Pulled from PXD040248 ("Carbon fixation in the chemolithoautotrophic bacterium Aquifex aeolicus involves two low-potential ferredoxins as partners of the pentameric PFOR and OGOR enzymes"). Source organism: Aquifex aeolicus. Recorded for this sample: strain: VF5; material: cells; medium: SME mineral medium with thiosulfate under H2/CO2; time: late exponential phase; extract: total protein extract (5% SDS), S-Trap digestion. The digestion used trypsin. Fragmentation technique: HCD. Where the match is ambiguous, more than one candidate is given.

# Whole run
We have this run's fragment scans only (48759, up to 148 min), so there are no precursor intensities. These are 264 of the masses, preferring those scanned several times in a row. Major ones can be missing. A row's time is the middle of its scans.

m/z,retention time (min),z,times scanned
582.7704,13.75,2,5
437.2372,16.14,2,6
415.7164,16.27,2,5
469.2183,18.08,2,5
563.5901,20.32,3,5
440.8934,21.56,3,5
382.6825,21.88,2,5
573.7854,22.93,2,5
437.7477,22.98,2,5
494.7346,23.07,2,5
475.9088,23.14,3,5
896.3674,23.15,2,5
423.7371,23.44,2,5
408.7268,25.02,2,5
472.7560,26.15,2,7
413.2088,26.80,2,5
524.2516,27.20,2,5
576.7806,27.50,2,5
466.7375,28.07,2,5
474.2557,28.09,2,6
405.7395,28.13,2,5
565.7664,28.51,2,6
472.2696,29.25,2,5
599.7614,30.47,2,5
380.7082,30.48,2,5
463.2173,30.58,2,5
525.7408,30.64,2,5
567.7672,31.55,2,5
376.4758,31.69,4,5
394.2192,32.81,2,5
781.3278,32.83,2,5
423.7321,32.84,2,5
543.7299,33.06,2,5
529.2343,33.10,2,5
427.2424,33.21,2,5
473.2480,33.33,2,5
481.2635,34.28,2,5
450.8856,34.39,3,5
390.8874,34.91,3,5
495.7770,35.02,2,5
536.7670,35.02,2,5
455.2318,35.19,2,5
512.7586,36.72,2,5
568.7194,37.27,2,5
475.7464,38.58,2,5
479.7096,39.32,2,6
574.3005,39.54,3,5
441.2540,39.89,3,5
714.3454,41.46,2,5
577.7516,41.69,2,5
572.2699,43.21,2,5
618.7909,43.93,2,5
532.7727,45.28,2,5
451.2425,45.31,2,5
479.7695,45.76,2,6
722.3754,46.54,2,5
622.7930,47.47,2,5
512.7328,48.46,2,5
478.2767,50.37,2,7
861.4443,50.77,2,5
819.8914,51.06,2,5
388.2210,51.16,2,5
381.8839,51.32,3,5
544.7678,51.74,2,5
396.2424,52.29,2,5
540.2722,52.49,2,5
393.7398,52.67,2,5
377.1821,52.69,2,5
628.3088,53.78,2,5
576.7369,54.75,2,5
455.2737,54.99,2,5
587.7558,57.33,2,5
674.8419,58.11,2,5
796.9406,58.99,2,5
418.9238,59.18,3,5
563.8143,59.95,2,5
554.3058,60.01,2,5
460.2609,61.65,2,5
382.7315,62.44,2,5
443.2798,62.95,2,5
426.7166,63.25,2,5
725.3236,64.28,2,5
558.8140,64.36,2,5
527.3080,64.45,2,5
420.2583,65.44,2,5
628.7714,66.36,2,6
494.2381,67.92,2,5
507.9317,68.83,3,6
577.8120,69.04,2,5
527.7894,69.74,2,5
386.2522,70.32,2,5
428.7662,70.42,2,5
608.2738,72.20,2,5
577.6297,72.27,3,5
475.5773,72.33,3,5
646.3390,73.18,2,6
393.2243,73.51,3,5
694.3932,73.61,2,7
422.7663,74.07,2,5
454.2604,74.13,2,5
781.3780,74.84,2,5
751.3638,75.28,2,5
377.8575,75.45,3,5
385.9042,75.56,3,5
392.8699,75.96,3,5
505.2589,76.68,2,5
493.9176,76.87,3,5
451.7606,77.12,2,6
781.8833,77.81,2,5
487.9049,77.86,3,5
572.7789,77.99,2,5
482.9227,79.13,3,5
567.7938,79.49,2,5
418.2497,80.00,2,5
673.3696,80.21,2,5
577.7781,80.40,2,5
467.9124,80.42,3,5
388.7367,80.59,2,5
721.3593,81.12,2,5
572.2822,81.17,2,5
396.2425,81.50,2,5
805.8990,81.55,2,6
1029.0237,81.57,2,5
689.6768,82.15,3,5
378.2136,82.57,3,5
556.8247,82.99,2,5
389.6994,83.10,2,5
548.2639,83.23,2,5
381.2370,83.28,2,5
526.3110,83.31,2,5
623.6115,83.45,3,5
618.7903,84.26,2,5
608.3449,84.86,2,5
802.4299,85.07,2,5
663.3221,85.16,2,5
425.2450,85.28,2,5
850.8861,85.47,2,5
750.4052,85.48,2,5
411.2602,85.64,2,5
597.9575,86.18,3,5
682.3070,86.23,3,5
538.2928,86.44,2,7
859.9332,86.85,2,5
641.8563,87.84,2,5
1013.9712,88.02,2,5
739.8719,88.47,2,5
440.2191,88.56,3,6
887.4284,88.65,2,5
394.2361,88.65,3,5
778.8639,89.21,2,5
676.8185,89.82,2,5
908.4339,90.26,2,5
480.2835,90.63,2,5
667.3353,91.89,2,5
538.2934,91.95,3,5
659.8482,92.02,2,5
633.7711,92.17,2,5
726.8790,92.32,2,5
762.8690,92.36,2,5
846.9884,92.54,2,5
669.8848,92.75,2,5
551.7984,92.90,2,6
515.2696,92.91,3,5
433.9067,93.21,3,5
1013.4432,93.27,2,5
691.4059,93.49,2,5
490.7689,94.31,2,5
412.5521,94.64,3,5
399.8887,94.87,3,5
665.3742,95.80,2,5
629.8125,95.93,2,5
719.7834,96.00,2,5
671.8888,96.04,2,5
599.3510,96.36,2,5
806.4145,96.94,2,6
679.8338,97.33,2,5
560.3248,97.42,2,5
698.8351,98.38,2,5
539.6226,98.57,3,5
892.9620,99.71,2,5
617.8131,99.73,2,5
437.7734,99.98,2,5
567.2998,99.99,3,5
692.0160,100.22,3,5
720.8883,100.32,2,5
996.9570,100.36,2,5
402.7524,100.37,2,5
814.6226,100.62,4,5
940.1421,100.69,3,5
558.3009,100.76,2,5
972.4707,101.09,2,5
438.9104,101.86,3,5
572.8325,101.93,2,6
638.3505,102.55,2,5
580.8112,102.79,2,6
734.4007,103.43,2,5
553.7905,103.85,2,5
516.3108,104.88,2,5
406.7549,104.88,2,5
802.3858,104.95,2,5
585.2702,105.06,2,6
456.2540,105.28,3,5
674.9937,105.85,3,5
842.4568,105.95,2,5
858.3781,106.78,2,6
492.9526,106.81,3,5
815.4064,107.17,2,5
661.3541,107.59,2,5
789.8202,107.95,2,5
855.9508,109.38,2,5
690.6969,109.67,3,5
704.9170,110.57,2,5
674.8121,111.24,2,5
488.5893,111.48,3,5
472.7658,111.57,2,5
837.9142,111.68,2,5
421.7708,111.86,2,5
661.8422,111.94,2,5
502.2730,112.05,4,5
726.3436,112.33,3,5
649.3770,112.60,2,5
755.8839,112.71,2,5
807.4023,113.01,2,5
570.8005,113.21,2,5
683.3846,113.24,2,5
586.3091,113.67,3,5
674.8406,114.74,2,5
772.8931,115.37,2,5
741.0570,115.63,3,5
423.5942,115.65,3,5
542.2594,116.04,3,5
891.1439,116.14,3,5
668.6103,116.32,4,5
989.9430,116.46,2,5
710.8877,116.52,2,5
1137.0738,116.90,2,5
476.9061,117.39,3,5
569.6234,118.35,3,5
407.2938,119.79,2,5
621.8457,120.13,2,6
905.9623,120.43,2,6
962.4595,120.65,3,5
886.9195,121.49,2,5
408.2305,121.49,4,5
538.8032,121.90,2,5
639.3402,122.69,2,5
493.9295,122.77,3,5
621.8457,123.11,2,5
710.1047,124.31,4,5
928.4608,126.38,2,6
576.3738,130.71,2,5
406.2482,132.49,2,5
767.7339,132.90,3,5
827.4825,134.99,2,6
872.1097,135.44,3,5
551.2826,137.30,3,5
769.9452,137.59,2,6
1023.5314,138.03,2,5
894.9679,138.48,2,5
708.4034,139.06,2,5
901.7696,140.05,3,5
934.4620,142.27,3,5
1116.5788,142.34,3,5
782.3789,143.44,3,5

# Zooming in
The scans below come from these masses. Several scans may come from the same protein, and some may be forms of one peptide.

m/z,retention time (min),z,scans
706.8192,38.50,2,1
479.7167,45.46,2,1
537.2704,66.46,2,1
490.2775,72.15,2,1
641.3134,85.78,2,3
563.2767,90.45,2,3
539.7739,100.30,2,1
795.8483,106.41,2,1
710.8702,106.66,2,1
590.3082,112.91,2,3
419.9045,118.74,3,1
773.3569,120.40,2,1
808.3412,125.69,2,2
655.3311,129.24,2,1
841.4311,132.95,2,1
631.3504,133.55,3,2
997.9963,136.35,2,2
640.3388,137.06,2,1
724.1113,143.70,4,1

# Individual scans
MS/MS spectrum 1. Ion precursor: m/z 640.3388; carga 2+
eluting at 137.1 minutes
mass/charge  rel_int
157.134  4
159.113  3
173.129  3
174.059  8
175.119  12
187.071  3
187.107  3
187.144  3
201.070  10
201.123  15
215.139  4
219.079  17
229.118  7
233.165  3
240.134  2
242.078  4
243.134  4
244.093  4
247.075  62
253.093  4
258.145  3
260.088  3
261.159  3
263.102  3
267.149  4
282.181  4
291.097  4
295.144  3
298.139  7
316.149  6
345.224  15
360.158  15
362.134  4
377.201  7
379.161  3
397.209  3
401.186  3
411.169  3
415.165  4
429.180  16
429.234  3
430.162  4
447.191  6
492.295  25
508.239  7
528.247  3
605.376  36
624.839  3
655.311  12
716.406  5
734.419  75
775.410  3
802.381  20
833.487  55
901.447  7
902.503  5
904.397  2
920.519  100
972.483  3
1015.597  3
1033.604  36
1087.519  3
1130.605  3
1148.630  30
Marked peaks: 175.119: y1; 345.224: y3; 492.295: y4; 605.376: y5; 734.419: y6; 833.487: y7; 920.519: y8; 1033.604: y9; 1148.630: y10; 247.075: b2; 360.158: b3; 447.191: b4; 716.406: y6-H2O; 902.503: y8-H2O; 1015.597: y9-H2O; 429.180: b4-H2O; 528.247: b5-H2O; 219.079: a2; 159.113: int SV-CO; 173.129: int LS-CO; 187.107: int SV; 201.123: int LS; 215.139: int EL-CO; 229.118: int DL; 233.165: int LF-CO; 243.134: int EL; 261.159: int LF; 298.139: int DLS-H2O; 316.149: int DLS; 429.234: int LSVE
Plausible peptides:
1. MDLSVELFGIR (0.99)
Protein: Putative dihydroorotate dehydrogenase A (fumarate) (pyrD, O66461)
Another precursor seems to contribute: GSDFLADQDAVFFMTEK, charge 3, m/z 640.96; its peaks: 260.088: b3; 377.201: y3; 508.239: y4; 655.311: y5; 802.381: y6; 901.447: y7; 972.483: y8; 1087.519: y9

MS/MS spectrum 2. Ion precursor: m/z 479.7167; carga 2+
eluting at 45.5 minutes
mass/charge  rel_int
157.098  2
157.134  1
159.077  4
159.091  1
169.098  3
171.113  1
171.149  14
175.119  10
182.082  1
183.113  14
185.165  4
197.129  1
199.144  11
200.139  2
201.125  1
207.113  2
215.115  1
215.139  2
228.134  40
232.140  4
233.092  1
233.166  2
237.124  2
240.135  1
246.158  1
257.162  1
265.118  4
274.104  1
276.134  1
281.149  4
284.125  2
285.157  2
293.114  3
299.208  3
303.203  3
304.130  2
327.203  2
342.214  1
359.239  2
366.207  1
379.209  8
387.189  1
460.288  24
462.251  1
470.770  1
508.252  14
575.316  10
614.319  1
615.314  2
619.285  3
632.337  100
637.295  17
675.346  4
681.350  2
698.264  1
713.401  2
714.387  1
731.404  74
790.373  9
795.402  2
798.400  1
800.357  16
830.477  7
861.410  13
Marked peaks: 175.119: y1; 232.140: y2; 379.209: y3; 508.252: y4; 637.295: y5; 800.357: y6; 159.077: b2; 215.115: y2-NH3; 619.285: y5-H2O; 304.130: b3-H2O
Plausible peptides:
1. GTYEEFGR (0.99)
Protein: Dehydrogenase (udh, O67126)
Another precursor seems to contribute: GAVVGDTLAR, charge 2, m/z 479.77; its peaks: 228.134: b3; 246.158: y2; 327.203: b4; 359.239: y3; 460.288: y4; 575.316: y5; 632.337: y6; 731.404: y7; 830.477: y8

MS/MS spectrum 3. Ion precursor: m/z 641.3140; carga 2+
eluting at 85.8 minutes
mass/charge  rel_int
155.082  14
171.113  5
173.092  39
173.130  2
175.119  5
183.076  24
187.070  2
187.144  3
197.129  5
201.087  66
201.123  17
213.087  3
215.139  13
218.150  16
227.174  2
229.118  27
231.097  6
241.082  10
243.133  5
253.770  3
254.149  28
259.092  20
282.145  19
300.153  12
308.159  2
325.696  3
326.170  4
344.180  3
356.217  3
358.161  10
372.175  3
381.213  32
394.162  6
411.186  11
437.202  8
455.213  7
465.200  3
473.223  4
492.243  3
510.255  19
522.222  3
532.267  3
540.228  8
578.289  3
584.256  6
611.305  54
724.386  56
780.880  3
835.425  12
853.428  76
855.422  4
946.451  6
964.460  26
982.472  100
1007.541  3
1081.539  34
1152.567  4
Marked peaks: 218.150: y2; 381.213: y3; 510.255: y4; 611.305: y5; 724.386: y6; 853.428: y7; 982.472: y8; 1081.539: y9; 1152.567: y10; 201.087: b2; 300.153: b3; 201.123: y2-NH3; 492.243: y4-H2O; 835.425: y7-H2O; 964.460: y8-H2O; 532.267: y9-H2O++; 183.076: b2-H2O; 282.145: b3-H2O; 411.186: b4-H2O; 540.228: b5-H2O; 173.092: a2; 171.113: int AV; 187.144: int LT-CO; 197.129: int LT-H2O; 213.087: int TE-H2O; 215.139: int LT; 229.118: int VE; 231.097: int TE; 241.082: int EE-H2O; 243.133: int EL; 259.092: int EE; 326.170: int ELT-H2O; 344.180: int ELT; 358.161: int VEE; 372.175: int EEL; 394.162: int TEY; 465.200: int TEYA; 473.223: int EELT
Plausible peptides:
1. EAVEELTEYAK (0.99)
Protein: Dehydrogenase (udh, O67126)

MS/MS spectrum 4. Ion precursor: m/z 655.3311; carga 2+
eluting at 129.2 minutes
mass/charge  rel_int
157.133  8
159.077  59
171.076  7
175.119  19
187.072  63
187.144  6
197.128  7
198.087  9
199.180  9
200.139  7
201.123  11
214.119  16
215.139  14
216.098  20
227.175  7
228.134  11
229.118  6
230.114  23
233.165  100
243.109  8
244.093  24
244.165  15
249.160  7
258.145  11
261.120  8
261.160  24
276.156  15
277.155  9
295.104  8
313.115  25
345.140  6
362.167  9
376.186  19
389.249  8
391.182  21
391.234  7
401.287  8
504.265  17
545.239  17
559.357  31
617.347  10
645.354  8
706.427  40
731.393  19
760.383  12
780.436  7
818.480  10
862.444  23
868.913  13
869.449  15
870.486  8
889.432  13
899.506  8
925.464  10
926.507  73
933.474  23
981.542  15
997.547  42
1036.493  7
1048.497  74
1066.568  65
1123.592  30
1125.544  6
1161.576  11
Marked peaks: 276.156: y2; 391.182: y3; 504.265: y4; 617.347: y5; 731.393: y6; 933.474: y8; 1048.497: y9; 1161.576: y10; 261.160: b2; 376.186: b3; 258.145: y2-H2O; 233.165: a2
Plausible peptides:
1. FLDAMNLIDEK isolated at M+1 (0.99)
Protein: Acetoin utilization protein AcuC (acuC1, O67135)

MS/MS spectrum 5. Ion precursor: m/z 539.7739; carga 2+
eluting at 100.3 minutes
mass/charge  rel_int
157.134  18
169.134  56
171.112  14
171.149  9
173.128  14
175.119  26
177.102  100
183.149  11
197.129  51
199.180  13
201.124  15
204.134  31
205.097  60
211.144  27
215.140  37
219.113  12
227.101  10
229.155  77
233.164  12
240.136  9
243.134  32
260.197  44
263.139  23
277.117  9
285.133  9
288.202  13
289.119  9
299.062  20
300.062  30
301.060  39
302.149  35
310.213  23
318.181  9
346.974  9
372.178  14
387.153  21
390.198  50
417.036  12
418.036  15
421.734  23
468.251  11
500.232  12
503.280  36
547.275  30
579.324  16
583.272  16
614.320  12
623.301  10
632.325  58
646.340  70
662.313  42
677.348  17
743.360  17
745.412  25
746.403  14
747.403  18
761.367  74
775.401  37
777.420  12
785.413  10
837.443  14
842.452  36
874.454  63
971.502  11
Marked peaks: 204.134: y2; 390.198: y4; 503.280: y5; 632.325: y6; 761.367: y7; 874.454: y8; 205.097: b2; 318.181: b3; 614.320: y6-H2O; 743.360: y7-H2O; 372.178: y7-H2O++; 177.102: a2
Plausible peptides:
1. GFLEEIGEGK (0.99)
Protein: Acetoin utilization protein AcuC (acuC1, O67135)
Another precursor seems to contribute: KFEEAGIPVVGDDIK, charge 3, m/z 539.62; its peaks: 260.197: y2; 547.275: y5; 646.340: y6; 662.313: b6; 745.412: y7; 775.401: b7

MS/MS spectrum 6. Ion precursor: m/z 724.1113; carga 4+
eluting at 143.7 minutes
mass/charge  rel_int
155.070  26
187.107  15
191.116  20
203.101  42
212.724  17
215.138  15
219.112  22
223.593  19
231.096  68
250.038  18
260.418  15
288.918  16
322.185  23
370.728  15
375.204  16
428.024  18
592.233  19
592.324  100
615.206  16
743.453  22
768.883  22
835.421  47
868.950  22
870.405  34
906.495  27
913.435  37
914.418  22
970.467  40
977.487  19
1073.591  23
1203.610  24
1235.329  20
Marked peaks: none made
Plausible peptides: no confident match

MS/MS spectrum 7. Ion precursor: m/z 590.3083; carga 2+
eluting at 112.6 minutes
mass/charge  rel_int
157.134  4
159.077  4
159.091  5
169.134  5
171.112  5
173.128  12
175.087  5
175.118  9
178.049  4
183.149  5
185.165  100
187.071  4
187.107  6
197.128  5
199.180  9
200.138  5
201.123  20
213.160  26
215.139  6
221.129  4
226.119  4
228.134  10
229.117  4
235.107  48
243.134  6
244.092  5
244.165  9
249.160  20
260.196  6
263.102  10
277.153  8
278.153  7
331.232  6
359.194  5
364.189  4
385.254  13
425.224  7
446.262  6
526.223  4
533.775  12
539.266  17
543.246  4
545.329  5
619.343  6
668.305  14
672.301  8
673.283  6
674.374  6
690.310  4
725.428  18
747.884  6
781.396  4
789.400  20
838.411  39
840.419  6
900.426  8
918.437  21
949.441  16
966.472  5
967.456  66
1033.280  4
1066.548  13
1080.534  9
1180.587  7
Marked peaks: 278.153: y2; 425.224: y3; 539.266: y4; 668.305: y5; 781.396: y6; 838.411: y7; 967.456: y8; 1080.534: y9; 213.160: b2; 949.441: y8-H2O; 185.165: a2; 159.077: int EG-CO; 171.112: int GI; 187.071: int EG; 215.139: int IE-CO; 243.134: int IE; 244.092: int EN
Plausible peptides:
1. VIEGIENFMK (0.99)
Protein: Putative dihydroorotate dehydrogenase A (fumarate) (pyrD, O66461)

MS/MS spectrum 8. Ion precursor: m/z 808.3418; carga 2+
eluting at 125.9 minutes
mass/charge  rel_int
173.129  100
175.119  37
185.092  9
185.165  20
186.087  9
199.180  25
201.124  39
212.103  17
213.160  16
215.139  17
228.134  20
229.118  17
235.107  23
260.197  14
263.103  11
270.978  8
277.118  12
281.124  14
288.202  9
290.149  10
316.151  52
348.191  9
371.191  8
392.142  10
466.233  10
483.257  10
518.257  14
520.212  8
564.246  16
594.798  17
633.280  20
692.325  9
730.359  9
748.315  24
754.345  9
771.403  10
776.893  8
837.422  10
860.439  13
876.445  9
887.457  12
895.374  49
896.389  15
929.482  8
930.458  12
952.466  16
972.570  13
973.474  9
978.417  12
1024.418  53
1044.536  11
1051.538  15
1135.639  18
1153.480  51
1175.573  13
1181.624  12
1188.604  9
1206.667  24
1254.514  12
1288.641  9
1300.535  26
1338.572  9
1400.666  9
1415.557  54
Marked peaks: 175.119: y1; 290.149: y2; 518.257: y4; 633.280: y5; 748.315: y6; 895.374: y7; 1024.418: y8; 1153.480: y9; 1300.535: y10; 1415.557: y11; 201.124: b2; 316.151: b3; 173.129: a2; 229.118: int ID; 235.107: int DF-CO; 263.103: int DF; 277.118: int FE
Plausible peptides:
1. SIDFEEFDDEVDR (0.99)
Protein: Acetoin utilization protein AcuC (acuC1, O67135)

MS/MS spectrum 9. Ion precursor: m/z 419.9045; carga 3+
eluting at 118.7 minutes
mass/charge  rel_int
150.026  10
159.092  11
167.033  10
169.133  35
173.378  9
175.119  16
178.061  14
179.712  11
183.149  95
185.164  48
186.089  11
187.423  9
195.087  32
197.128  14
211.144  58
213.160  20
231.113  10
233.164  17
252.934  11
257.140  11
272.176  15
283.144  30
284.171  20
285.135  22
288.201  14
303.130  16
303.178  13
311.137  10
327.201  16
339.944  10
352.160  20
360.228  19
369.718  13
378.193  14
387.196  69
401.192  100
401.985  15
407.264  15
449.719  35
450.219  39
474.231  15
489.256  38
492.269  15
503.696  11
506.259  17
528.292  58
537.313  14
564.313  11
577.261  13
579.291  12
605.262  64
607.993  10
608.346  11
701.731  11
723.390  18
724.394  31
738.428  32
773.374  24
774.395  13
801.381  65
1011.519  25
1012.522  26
Marked peaks: none made
Plausible peptides: no reliable match

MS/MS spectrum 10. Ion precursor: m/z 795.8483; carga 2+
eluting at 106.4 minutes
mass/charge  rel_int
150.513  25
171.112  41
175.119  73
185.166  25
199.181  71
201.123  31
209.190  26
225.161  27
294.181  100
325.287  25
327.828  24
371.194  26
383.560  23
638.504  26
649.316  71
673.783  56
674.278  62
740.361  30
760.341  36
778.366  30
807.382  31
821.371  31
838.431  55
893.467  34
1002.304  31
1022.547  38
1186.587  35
Marked peaks: none made
Plausible peptides: unknown

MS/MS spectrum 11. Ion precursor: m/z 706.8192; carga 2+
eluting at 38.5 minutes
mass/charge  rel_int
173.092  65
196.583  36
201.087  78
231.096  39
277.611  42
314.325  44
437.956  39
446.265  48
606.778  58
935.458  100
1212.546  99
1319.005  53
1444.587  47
Marked peaks: 935.458: y7; 1212.546: y9; 606.778: y9++; 201.087: b2; 173.092: a2
Plausible peptides:
1. AENYSEEEWKK (0.60)
2. something unlisted (0.40)
Protein: Dehydrogenase (udh, O67126), if the peptide is right

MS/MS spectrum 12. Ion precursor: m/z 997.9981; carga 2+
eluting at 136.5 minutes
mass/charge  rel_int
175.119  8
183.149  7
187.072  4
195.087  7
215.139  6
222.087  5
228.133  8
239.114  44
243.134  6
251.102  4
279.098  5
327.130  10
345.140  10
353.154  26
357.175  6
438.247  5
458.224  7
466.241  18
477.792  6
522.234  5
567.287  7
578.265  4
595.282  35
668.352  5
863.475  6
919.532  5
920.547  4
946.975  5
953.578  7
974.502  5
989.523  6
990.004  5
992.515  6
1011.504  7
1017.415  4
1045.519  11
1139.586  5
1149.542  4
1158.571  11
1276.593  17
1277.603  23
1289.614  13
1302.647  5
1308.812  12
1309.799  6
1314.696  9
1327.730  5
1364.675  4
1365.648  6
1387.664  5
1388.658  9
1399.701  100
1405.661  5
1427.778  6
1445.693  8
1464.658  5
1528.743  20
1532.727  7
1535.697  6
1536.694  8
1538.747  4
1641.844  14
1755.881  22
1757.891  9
Marked peaks: none made
Plausible peptides: none found

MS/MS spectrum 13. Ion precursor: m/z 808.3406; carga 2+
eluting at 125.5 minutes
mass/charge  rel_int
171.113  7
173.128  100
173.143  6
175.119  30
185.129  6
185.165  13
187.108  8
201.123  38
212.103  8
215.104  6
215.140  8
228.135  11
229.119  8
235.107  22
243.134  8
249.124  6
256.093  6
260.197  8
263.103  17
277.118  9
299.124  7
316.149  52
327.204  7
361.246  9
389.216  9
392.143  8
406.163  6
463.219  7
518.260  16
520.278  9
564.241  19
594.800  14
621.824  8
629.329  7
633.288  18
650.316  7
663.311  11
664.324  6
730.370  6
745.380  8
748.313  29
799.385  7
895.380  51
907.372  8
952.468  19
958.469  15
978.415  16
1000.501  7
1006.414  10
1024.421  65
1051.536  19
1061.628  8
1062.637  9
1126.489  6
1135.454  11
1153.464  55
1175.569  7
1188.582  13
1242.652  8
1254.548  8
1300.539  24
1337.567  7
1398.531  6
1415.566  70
The same precursor as scan 8 and at about the same time. The peaks in common include scan 8's y4, y5, y6, y7, y8, y9, y10 and y11.
Marked peaks: 175.119: y1; 389.216: y3; 518.260: y4; 633.288: y5; 748.313: y6; 895.380: y7; 1024.421: y8; 1153.464: y9; 1300.539: y10; 1415.566: y11; 201.123: b2; 316.149: b3; 463.219: b4; 1006.414: y8-H2O; 1135.454: y9-H2O; 1398.531: y11-NH3; 173.128: a2; 187.108: int VD-CO; 215.104: int VD; 229.119: int ID; 235.107: int DF-CO; 249.124: int FE-CO; 263.103: int DF; 277.118: int FE; 392.143: int DFE; 406.163: int FEE
Plausible peptides:
1. SIDFEEFDDEVDR (0.99)
Protein: Acetoin utilization protein AcuC (acuC1, O67135)

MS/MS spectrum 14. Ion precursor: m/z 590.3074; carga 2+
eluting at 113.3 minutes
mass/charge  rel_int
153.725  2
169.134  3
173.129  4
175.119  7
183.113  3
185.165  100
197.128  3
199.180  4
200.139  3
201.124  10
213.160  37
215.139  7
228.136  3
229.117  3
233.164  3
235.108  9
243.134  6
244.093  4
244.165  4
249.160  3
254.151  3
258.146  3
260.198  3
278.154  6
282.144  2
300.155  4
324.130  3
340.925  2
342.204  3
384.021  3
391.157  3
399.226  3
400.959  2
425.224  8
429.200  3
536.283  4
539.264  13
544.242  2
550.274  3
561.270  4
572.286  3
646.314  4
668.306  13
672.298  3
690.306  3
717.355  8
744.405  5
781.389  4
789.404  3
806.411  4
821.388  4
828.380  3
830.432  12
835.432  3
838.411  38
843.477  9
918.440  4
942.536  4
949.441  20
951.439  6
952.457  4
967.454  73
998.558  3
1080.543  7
The same precursor as scan 7. Recurring here: that scan's y2, y3, y4, y5, y6, y7, y8 and y9.
Marked peaks: 278.154: y2; 425.224: y3; 539.264: y4; 668.306: y5; 781.389: y6; 838.411: y7; 967.454: y8; 1080.543: y9; 213.160: b2; 342.204: b3; 399.226: b4; 821.388: y7-NH3; 949.441: y8-H2O; 185.165: a2; 215.139: int IE-CO; 243.134: int IE; 244.093: int EN; 282.144: int IEG-H2O; 300.155: int IEG; 429.200: int EGIE
Plausible peptides:
1. VIEGIENFMK (0.99)
Protein: Putative dihydroorotate dehydrogenase A (fumarate) (pyrD, O66461)

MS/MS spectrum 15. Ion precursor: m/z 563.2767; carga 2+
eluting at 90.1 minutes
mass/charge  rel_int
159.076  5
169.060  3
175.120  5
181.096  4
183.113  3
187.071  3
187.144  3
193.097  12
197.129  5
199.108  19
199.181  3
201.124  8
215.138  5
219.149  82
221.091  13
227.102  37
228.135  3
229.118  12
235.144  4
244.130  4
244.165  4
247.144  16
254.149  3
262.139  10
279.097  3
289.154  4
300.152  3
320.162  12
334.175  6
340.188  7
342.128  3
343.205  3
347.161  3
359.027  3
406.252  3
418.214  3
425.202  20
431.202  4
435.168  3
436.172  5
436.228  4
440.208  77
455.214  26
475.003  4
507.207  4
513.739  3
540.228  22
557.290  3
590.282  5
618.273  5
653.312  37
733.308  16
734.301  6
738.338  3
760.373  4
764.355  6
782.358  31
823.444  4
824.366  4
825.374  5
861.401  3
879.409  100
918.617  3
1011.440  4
Marked peaks: none made
Plausible peptides: unknown

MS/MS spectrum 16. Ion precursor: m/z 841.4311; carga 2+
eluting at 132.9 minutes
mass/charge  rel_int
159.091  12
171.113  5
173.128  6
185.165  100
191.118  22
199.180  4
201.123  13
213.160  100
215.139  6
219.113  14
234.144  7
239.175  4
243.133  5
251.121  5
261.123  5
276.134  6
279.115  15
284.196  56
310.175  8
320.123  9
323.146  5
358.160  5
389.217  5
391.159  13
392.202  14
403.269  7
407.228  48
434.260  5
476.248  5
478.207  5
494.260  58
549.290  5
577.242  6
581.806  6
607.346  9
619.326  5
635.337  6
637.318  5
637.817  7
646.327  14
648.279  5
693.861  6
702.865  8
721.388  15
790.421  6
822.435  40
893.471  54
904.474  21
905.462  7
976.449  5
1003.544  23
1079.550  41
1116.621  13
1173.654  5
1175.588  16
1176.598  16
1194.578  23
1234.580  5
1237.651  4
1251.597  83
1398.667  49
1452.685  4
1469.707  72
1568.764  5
Marked peaks: 310.175: y2; 407.228: y3; 494.260: y4; 607.346: y5; 721.388: y6; 822.435: y7; 893.471: y8; 1079.550: y9; 1194.578: y10; 1251.597: y11; 1398.667: y12; 1469.707: y13; 1568.764: y14; 213.160: b2; 284.196: b3; 389.217: y3-H2O; 476.248: y4-H2O; 1234.580: y11-NH3; 1452.685: y13-NH3; 185.165: a2; 171.113: int VA; 173.128: int IS-CO; 191.118: int AF-CO; 201.123: int IS; 219.113: int AF; 261.123: int PY; 276.134: int AFG; 320.123: int FGD; 391.159: int AFGD; 159.091: immonium W
Plausible peptides:
1. IVAFGDWATNISPYK (0.99)
Protein: Dehydrogenase (udh, O67126)
Another precursor seems to contribute: QGHIKPTWVDELIVNQIDTVSK, charge 3, m/z 840.79; its peaks: 234.144: y2; 323.146: b3; 434.260: y4; 549.290: y5; 904.474: y8; 1003.544: y9; 1116.621: y10

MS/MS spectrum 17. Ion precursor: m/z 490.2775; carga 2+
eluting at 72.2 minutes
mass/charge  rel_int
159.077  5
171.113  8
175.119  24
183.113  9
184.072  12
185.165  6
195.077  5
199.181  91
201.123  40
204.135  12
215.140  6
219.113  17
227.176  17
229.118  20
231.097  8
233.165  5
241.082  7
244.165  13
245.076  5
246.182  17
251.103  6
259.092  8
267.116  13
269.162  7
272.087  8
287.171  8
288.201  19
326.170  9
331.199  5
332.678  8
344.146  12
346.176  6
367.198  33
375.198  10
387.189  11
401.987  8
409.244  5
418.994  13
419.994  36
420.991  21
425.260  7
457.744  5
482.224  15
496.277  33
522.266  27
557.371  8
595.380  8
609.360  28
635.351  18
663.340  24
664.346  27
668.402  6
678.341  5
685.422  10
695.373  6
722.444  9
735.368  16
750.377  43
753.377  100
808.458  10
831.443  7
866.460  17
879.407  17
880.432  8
Marked peaks: 204.135: y2; 367.198: y3; 482.224: y4; 753.377: y7; 866.460: y8; 227.176: b2; 678.341: y6-H2O; 735.368: y7-H2O; 199.181: a2; 387.189: int GTLD
Plausible peptides:
1. LIGTLDYGK (0.99)
Protein: Acetoin utilization protein AcuC (acuC1, O67135)
Another precursor seems to contribute: EEIISYVK, charge 2, m/z 490.77; its peaks: 246.182: y2; 259.092: b2; 409.244: y3; 496.277: y4; 609.360: y5; 722.444: y6

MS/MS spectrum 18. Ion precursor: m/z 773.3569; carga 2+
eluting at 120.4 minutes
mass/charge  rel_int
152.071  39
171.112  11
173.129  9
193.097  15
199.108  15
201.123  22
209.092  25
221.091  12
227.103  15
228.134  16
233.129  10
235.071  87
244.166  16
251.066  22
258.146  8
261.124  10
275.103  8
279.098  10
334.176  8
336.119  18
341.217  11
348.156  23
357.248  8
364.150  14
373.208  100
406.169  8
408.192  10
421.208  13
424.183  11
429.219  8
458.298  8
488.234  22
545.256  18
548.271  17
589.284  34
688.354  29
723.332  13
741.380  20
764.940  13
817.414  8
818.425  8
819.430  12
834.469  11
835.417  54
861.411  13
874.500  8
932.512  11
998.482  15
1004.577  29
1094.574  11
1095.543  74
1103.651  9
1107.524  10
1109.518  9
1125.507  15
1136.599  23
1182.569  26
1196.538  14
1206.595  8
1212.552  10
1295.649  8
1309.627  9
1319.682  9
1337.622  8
Marked peaks: none made
Plausible peptides: unassigned

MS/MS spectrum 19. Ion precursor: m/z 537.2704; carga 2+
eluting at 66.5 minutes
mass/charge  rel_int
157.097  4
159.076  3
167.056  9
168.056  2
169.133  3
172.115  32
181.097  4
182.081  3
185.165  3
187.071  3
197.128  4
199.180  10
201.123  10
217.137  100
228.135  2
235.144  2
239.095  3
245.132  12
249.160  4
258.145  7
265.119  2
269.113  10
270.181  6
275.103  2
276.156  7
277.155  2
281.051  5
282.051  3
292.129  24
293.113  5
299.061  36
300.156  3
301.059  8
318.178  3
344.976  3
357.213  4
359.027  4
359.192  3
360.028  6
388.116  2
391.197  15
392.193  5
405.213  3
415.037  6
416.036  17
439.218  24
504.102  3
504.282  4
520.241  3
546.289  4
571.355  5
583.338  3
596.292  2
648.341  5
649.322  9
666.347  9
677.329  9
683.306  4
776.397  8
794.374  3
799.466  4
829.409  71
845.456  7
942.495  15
Marked peaks: 276.156: y2; 439.218: y3; 666.347: y5; 829.409: y6; 942.495: y7; 245.132: b2; 258.145: y2-H2O; 648.341: y5-H2O; 649.322: y5-NH3; 217.137: a2; 228.135: int QV; 249.160: int IY-CO; 265.119: int YE-CO; 275.103: int YE-H2O; 277.155: int IY; 292.129: int YQ; 293.113: int YE; 391.197: int YQV; 405.213: int IYQ; 504.282: int IYQV; 520.241: int QVYE
Plausible peptides:
1. MIYQVYEK (0.99)
Protein: Putative dihydroorotate dehydrogenase A (fumarate) (pyrD, O66461)

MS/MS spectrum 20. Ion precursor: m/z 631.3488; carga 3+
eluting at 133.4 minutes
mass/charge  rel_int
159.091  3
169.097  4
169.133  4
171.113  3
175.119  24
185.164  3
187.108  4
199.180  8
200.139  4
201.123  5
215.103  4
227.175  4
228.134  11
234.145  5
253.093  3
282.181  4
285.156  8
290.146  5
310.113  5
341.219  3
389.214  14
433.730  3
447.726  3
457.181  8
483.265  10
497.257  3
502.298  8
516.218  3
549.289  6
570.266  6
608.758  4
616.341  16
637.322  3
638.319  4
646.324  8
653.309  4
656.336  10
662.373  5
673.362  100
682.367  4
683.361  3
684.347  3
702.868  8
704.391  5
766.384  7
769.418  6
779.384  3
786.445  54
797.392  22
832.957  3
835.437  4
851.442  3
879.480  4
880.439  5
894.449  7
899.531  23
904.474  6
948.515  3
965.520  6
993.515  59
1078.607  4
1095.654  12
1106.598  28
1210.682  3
Marked peaks: 175.119: y1; 290.146: y2; 389.214: y3; 502.298: y4; 616.341: y5; 673.362: y6; 786.445: y7; 899.531: y8; 1095.654: y10; 1210.682: y11; 832.957: y15++; 228.134: b3; 341.219: b4; 682.367: b7; 797.392: b8; 894.449: b9; 447.726: b9++; 993.515: b10; 497.257: b10++; 1106.598: b11; 656.336: y6-NH3; 769.418: y7-NH3; 779.384: b8-H2O; 200.139: a3; 965.520: a10; 1078.607: a11; 171.113: int GI; 187.108: int VD-CO; 199.180: int IL-CO; 215.103: int VD; 227.175: int IL; 253.093: int HD; 285.156: int LGN; 310.113: int GHD; 457.181: int FGHD
Plausible peptides:
1. GGILFGHDPVILGNLVDR (0.99)
Protein: Putative dihydroorotate dehydrogenase A (fumarate) (pyrD, O66461)

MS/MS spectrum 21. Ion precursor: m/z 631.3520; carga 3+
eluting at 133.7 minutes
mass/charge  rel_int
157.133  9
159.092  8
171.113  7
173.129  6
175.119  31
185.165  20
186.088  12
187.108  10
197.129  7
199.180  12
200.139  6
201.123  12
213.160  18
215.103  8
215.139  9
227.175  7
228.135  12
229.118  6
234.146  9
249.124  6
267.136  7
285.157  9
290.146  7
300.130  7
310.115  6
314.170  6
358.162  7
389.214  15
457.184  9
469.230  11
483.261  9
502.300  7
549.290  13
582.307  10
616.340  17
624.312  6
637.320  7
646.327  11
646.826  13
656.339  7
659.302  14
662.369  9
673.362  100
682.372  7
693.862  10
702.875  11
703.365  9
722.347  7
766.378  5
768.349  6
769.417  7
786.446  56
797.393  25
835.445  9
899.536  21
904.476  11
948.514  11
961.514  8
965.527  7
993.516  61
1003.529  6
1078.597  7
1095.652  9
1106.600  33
Same precursor as scan 20 and at about the same time. Recurring here: scan 20's y2, y3, y4, y5, y6, y7, y8 and y10.
Marked peaks: 175.119: y1; 290.146: y2; 389.214: y3; 502.300: y4; 616.340: y5; 673.362: y6; 786.446: y7; 899.536: y8; 1095.652: y10; 228.135: b3; 682.372: b7; 797.393: b8; 993.516: b10; 1106.600: b11; 656.339: y6-NH3; 769.417: y7-NH3; 200.139: a3; 965.527: a10; 1078.597: a11; 171.113: int GI; 185.165: int VI-CO; 187.108: int VD-CO; 197.129: int PV; 199.180: int IL-CO; 213.160: int VI; 215.103: int VD; 227.175: int IL; 285.157: int LGN; 310.115: int GHD; 457.184: int FGHD
Plausible peptides:
1. GGILFGHDPVILGNLVDR (0.99)
Protein: Putative dihydroorotate dehydrogenase A (fumarate) (pyrD, O66461)

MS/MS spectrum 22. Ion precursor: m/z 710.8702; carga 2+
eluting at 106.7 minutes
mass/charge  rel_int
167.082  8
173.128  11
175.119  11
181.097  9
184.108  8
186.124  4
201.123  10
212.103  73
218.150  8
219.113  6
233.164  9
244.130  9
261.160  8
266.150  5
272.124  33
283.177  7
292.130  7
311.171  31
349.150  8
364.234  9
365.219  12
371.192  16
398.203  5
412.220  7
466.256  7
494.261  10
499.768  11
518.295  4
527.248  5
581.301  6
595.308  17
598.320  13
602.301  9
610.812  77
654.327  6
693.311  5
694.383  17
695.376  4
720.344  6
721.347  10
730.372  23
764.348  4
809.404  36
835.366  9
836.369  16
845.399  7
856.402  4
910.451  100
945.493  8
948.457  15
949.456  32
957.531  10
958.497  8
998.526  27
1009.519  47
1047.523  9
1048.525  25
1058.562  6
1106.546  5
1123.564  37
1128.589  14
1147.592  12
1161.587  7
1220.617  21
Marked peaks: 218.150: y2; 365.219: y3; 494.261: y4; 595.308: y5; 694.383: y6; 809.404: y7; 910.451: y8; 1009.519: y9; 1123.564: y10; 1220.617: y11; 610.812: y11++; 654.327: y12++; 201.123: b2; 412.220: b4; 1106.546: y10-NH3; 602.301: y11-NH3++; 173.128: a2; 184.108: int PN-CO; 212.103: int PN; 219.113: int FA; 311.171: int PNV; 398.203: int SPNV; 527.248: int PNVTD
Plausible peptides:
1. LSPNVTDVTEFAK (0.99)
Protein: Putative dihydroorotate dehydrogenase A (fumarate) (pyrD, O66461)
Another precursor seems to contribute: DGVVVIDNSSAWR, charge 2, m/z 709.36; its peaks: 175.119: y1; 272.124: b3; 371.192: b4; 720.344: y6; 835.366: y7; 948.457: y8; 1047.523: y9

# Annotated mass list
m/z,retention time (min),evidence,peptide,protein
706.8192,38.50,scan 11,AENYSEEEWKK (uncertain),"udh, if the peptide is right"
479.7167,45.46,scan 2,GTYEEFGR,udh
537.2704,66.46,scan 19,MIYQVYEK,pyrD
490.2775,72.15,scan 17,LIGTLDYGK,acuC1
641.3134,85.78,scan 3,EAVEELTEYAK,udh
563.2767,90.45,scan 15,not assigned,-
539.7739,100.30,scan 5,GFLEEIGEGK,acuC1
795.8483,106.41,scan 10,not assigned,-
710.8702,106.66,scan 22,LSPNVTDVTEFAK,pyrD
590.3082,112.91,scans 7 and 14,VIEGIENFMK,pyrD
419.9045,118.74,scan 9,not assigned,-
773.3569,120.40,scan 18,not assigned,-
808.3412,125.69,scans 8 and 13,SIDFEEFDDEVDR,acuC1
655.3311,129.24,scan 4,FLDAMNLIDEK isolated at M+1,acuC1
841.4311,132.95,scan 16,IVAFGDWATNISPYK,udh
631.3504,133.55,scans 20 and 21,GGILFGHDPVILGNLVDR,pyrD
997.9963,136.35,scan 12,not assigned,-
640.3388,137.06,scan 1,MDLSVELFGIR,pyrD
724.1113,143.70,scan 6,not assigned,-

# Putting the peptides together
- Scans 1, 7, 14, 19, 20, 21 and 22: 5 peptides of Putative dihydroorotate dehydrogenase A (fumarate) (pyrD, O66461). These scans cover residues 1-11, 135-152, 165-177, 226-233 and 279-288 of its 306 residues.
- Scans 2, 3 and 16: 3 peptides of Dehydrogenase (udh, O67126). These scans cover residues 44-54, 79-86 and 143-157 of its 254 residues. Scan 11 may belong here too.
- Scans 4, 5, 8, 13 and 17: 4 peptides of Acetoin utilization protein AcuC (acuC1, O67135). These scans cover residues 6-14, 34-44, 203-212 and 332-344 of its 375 residues.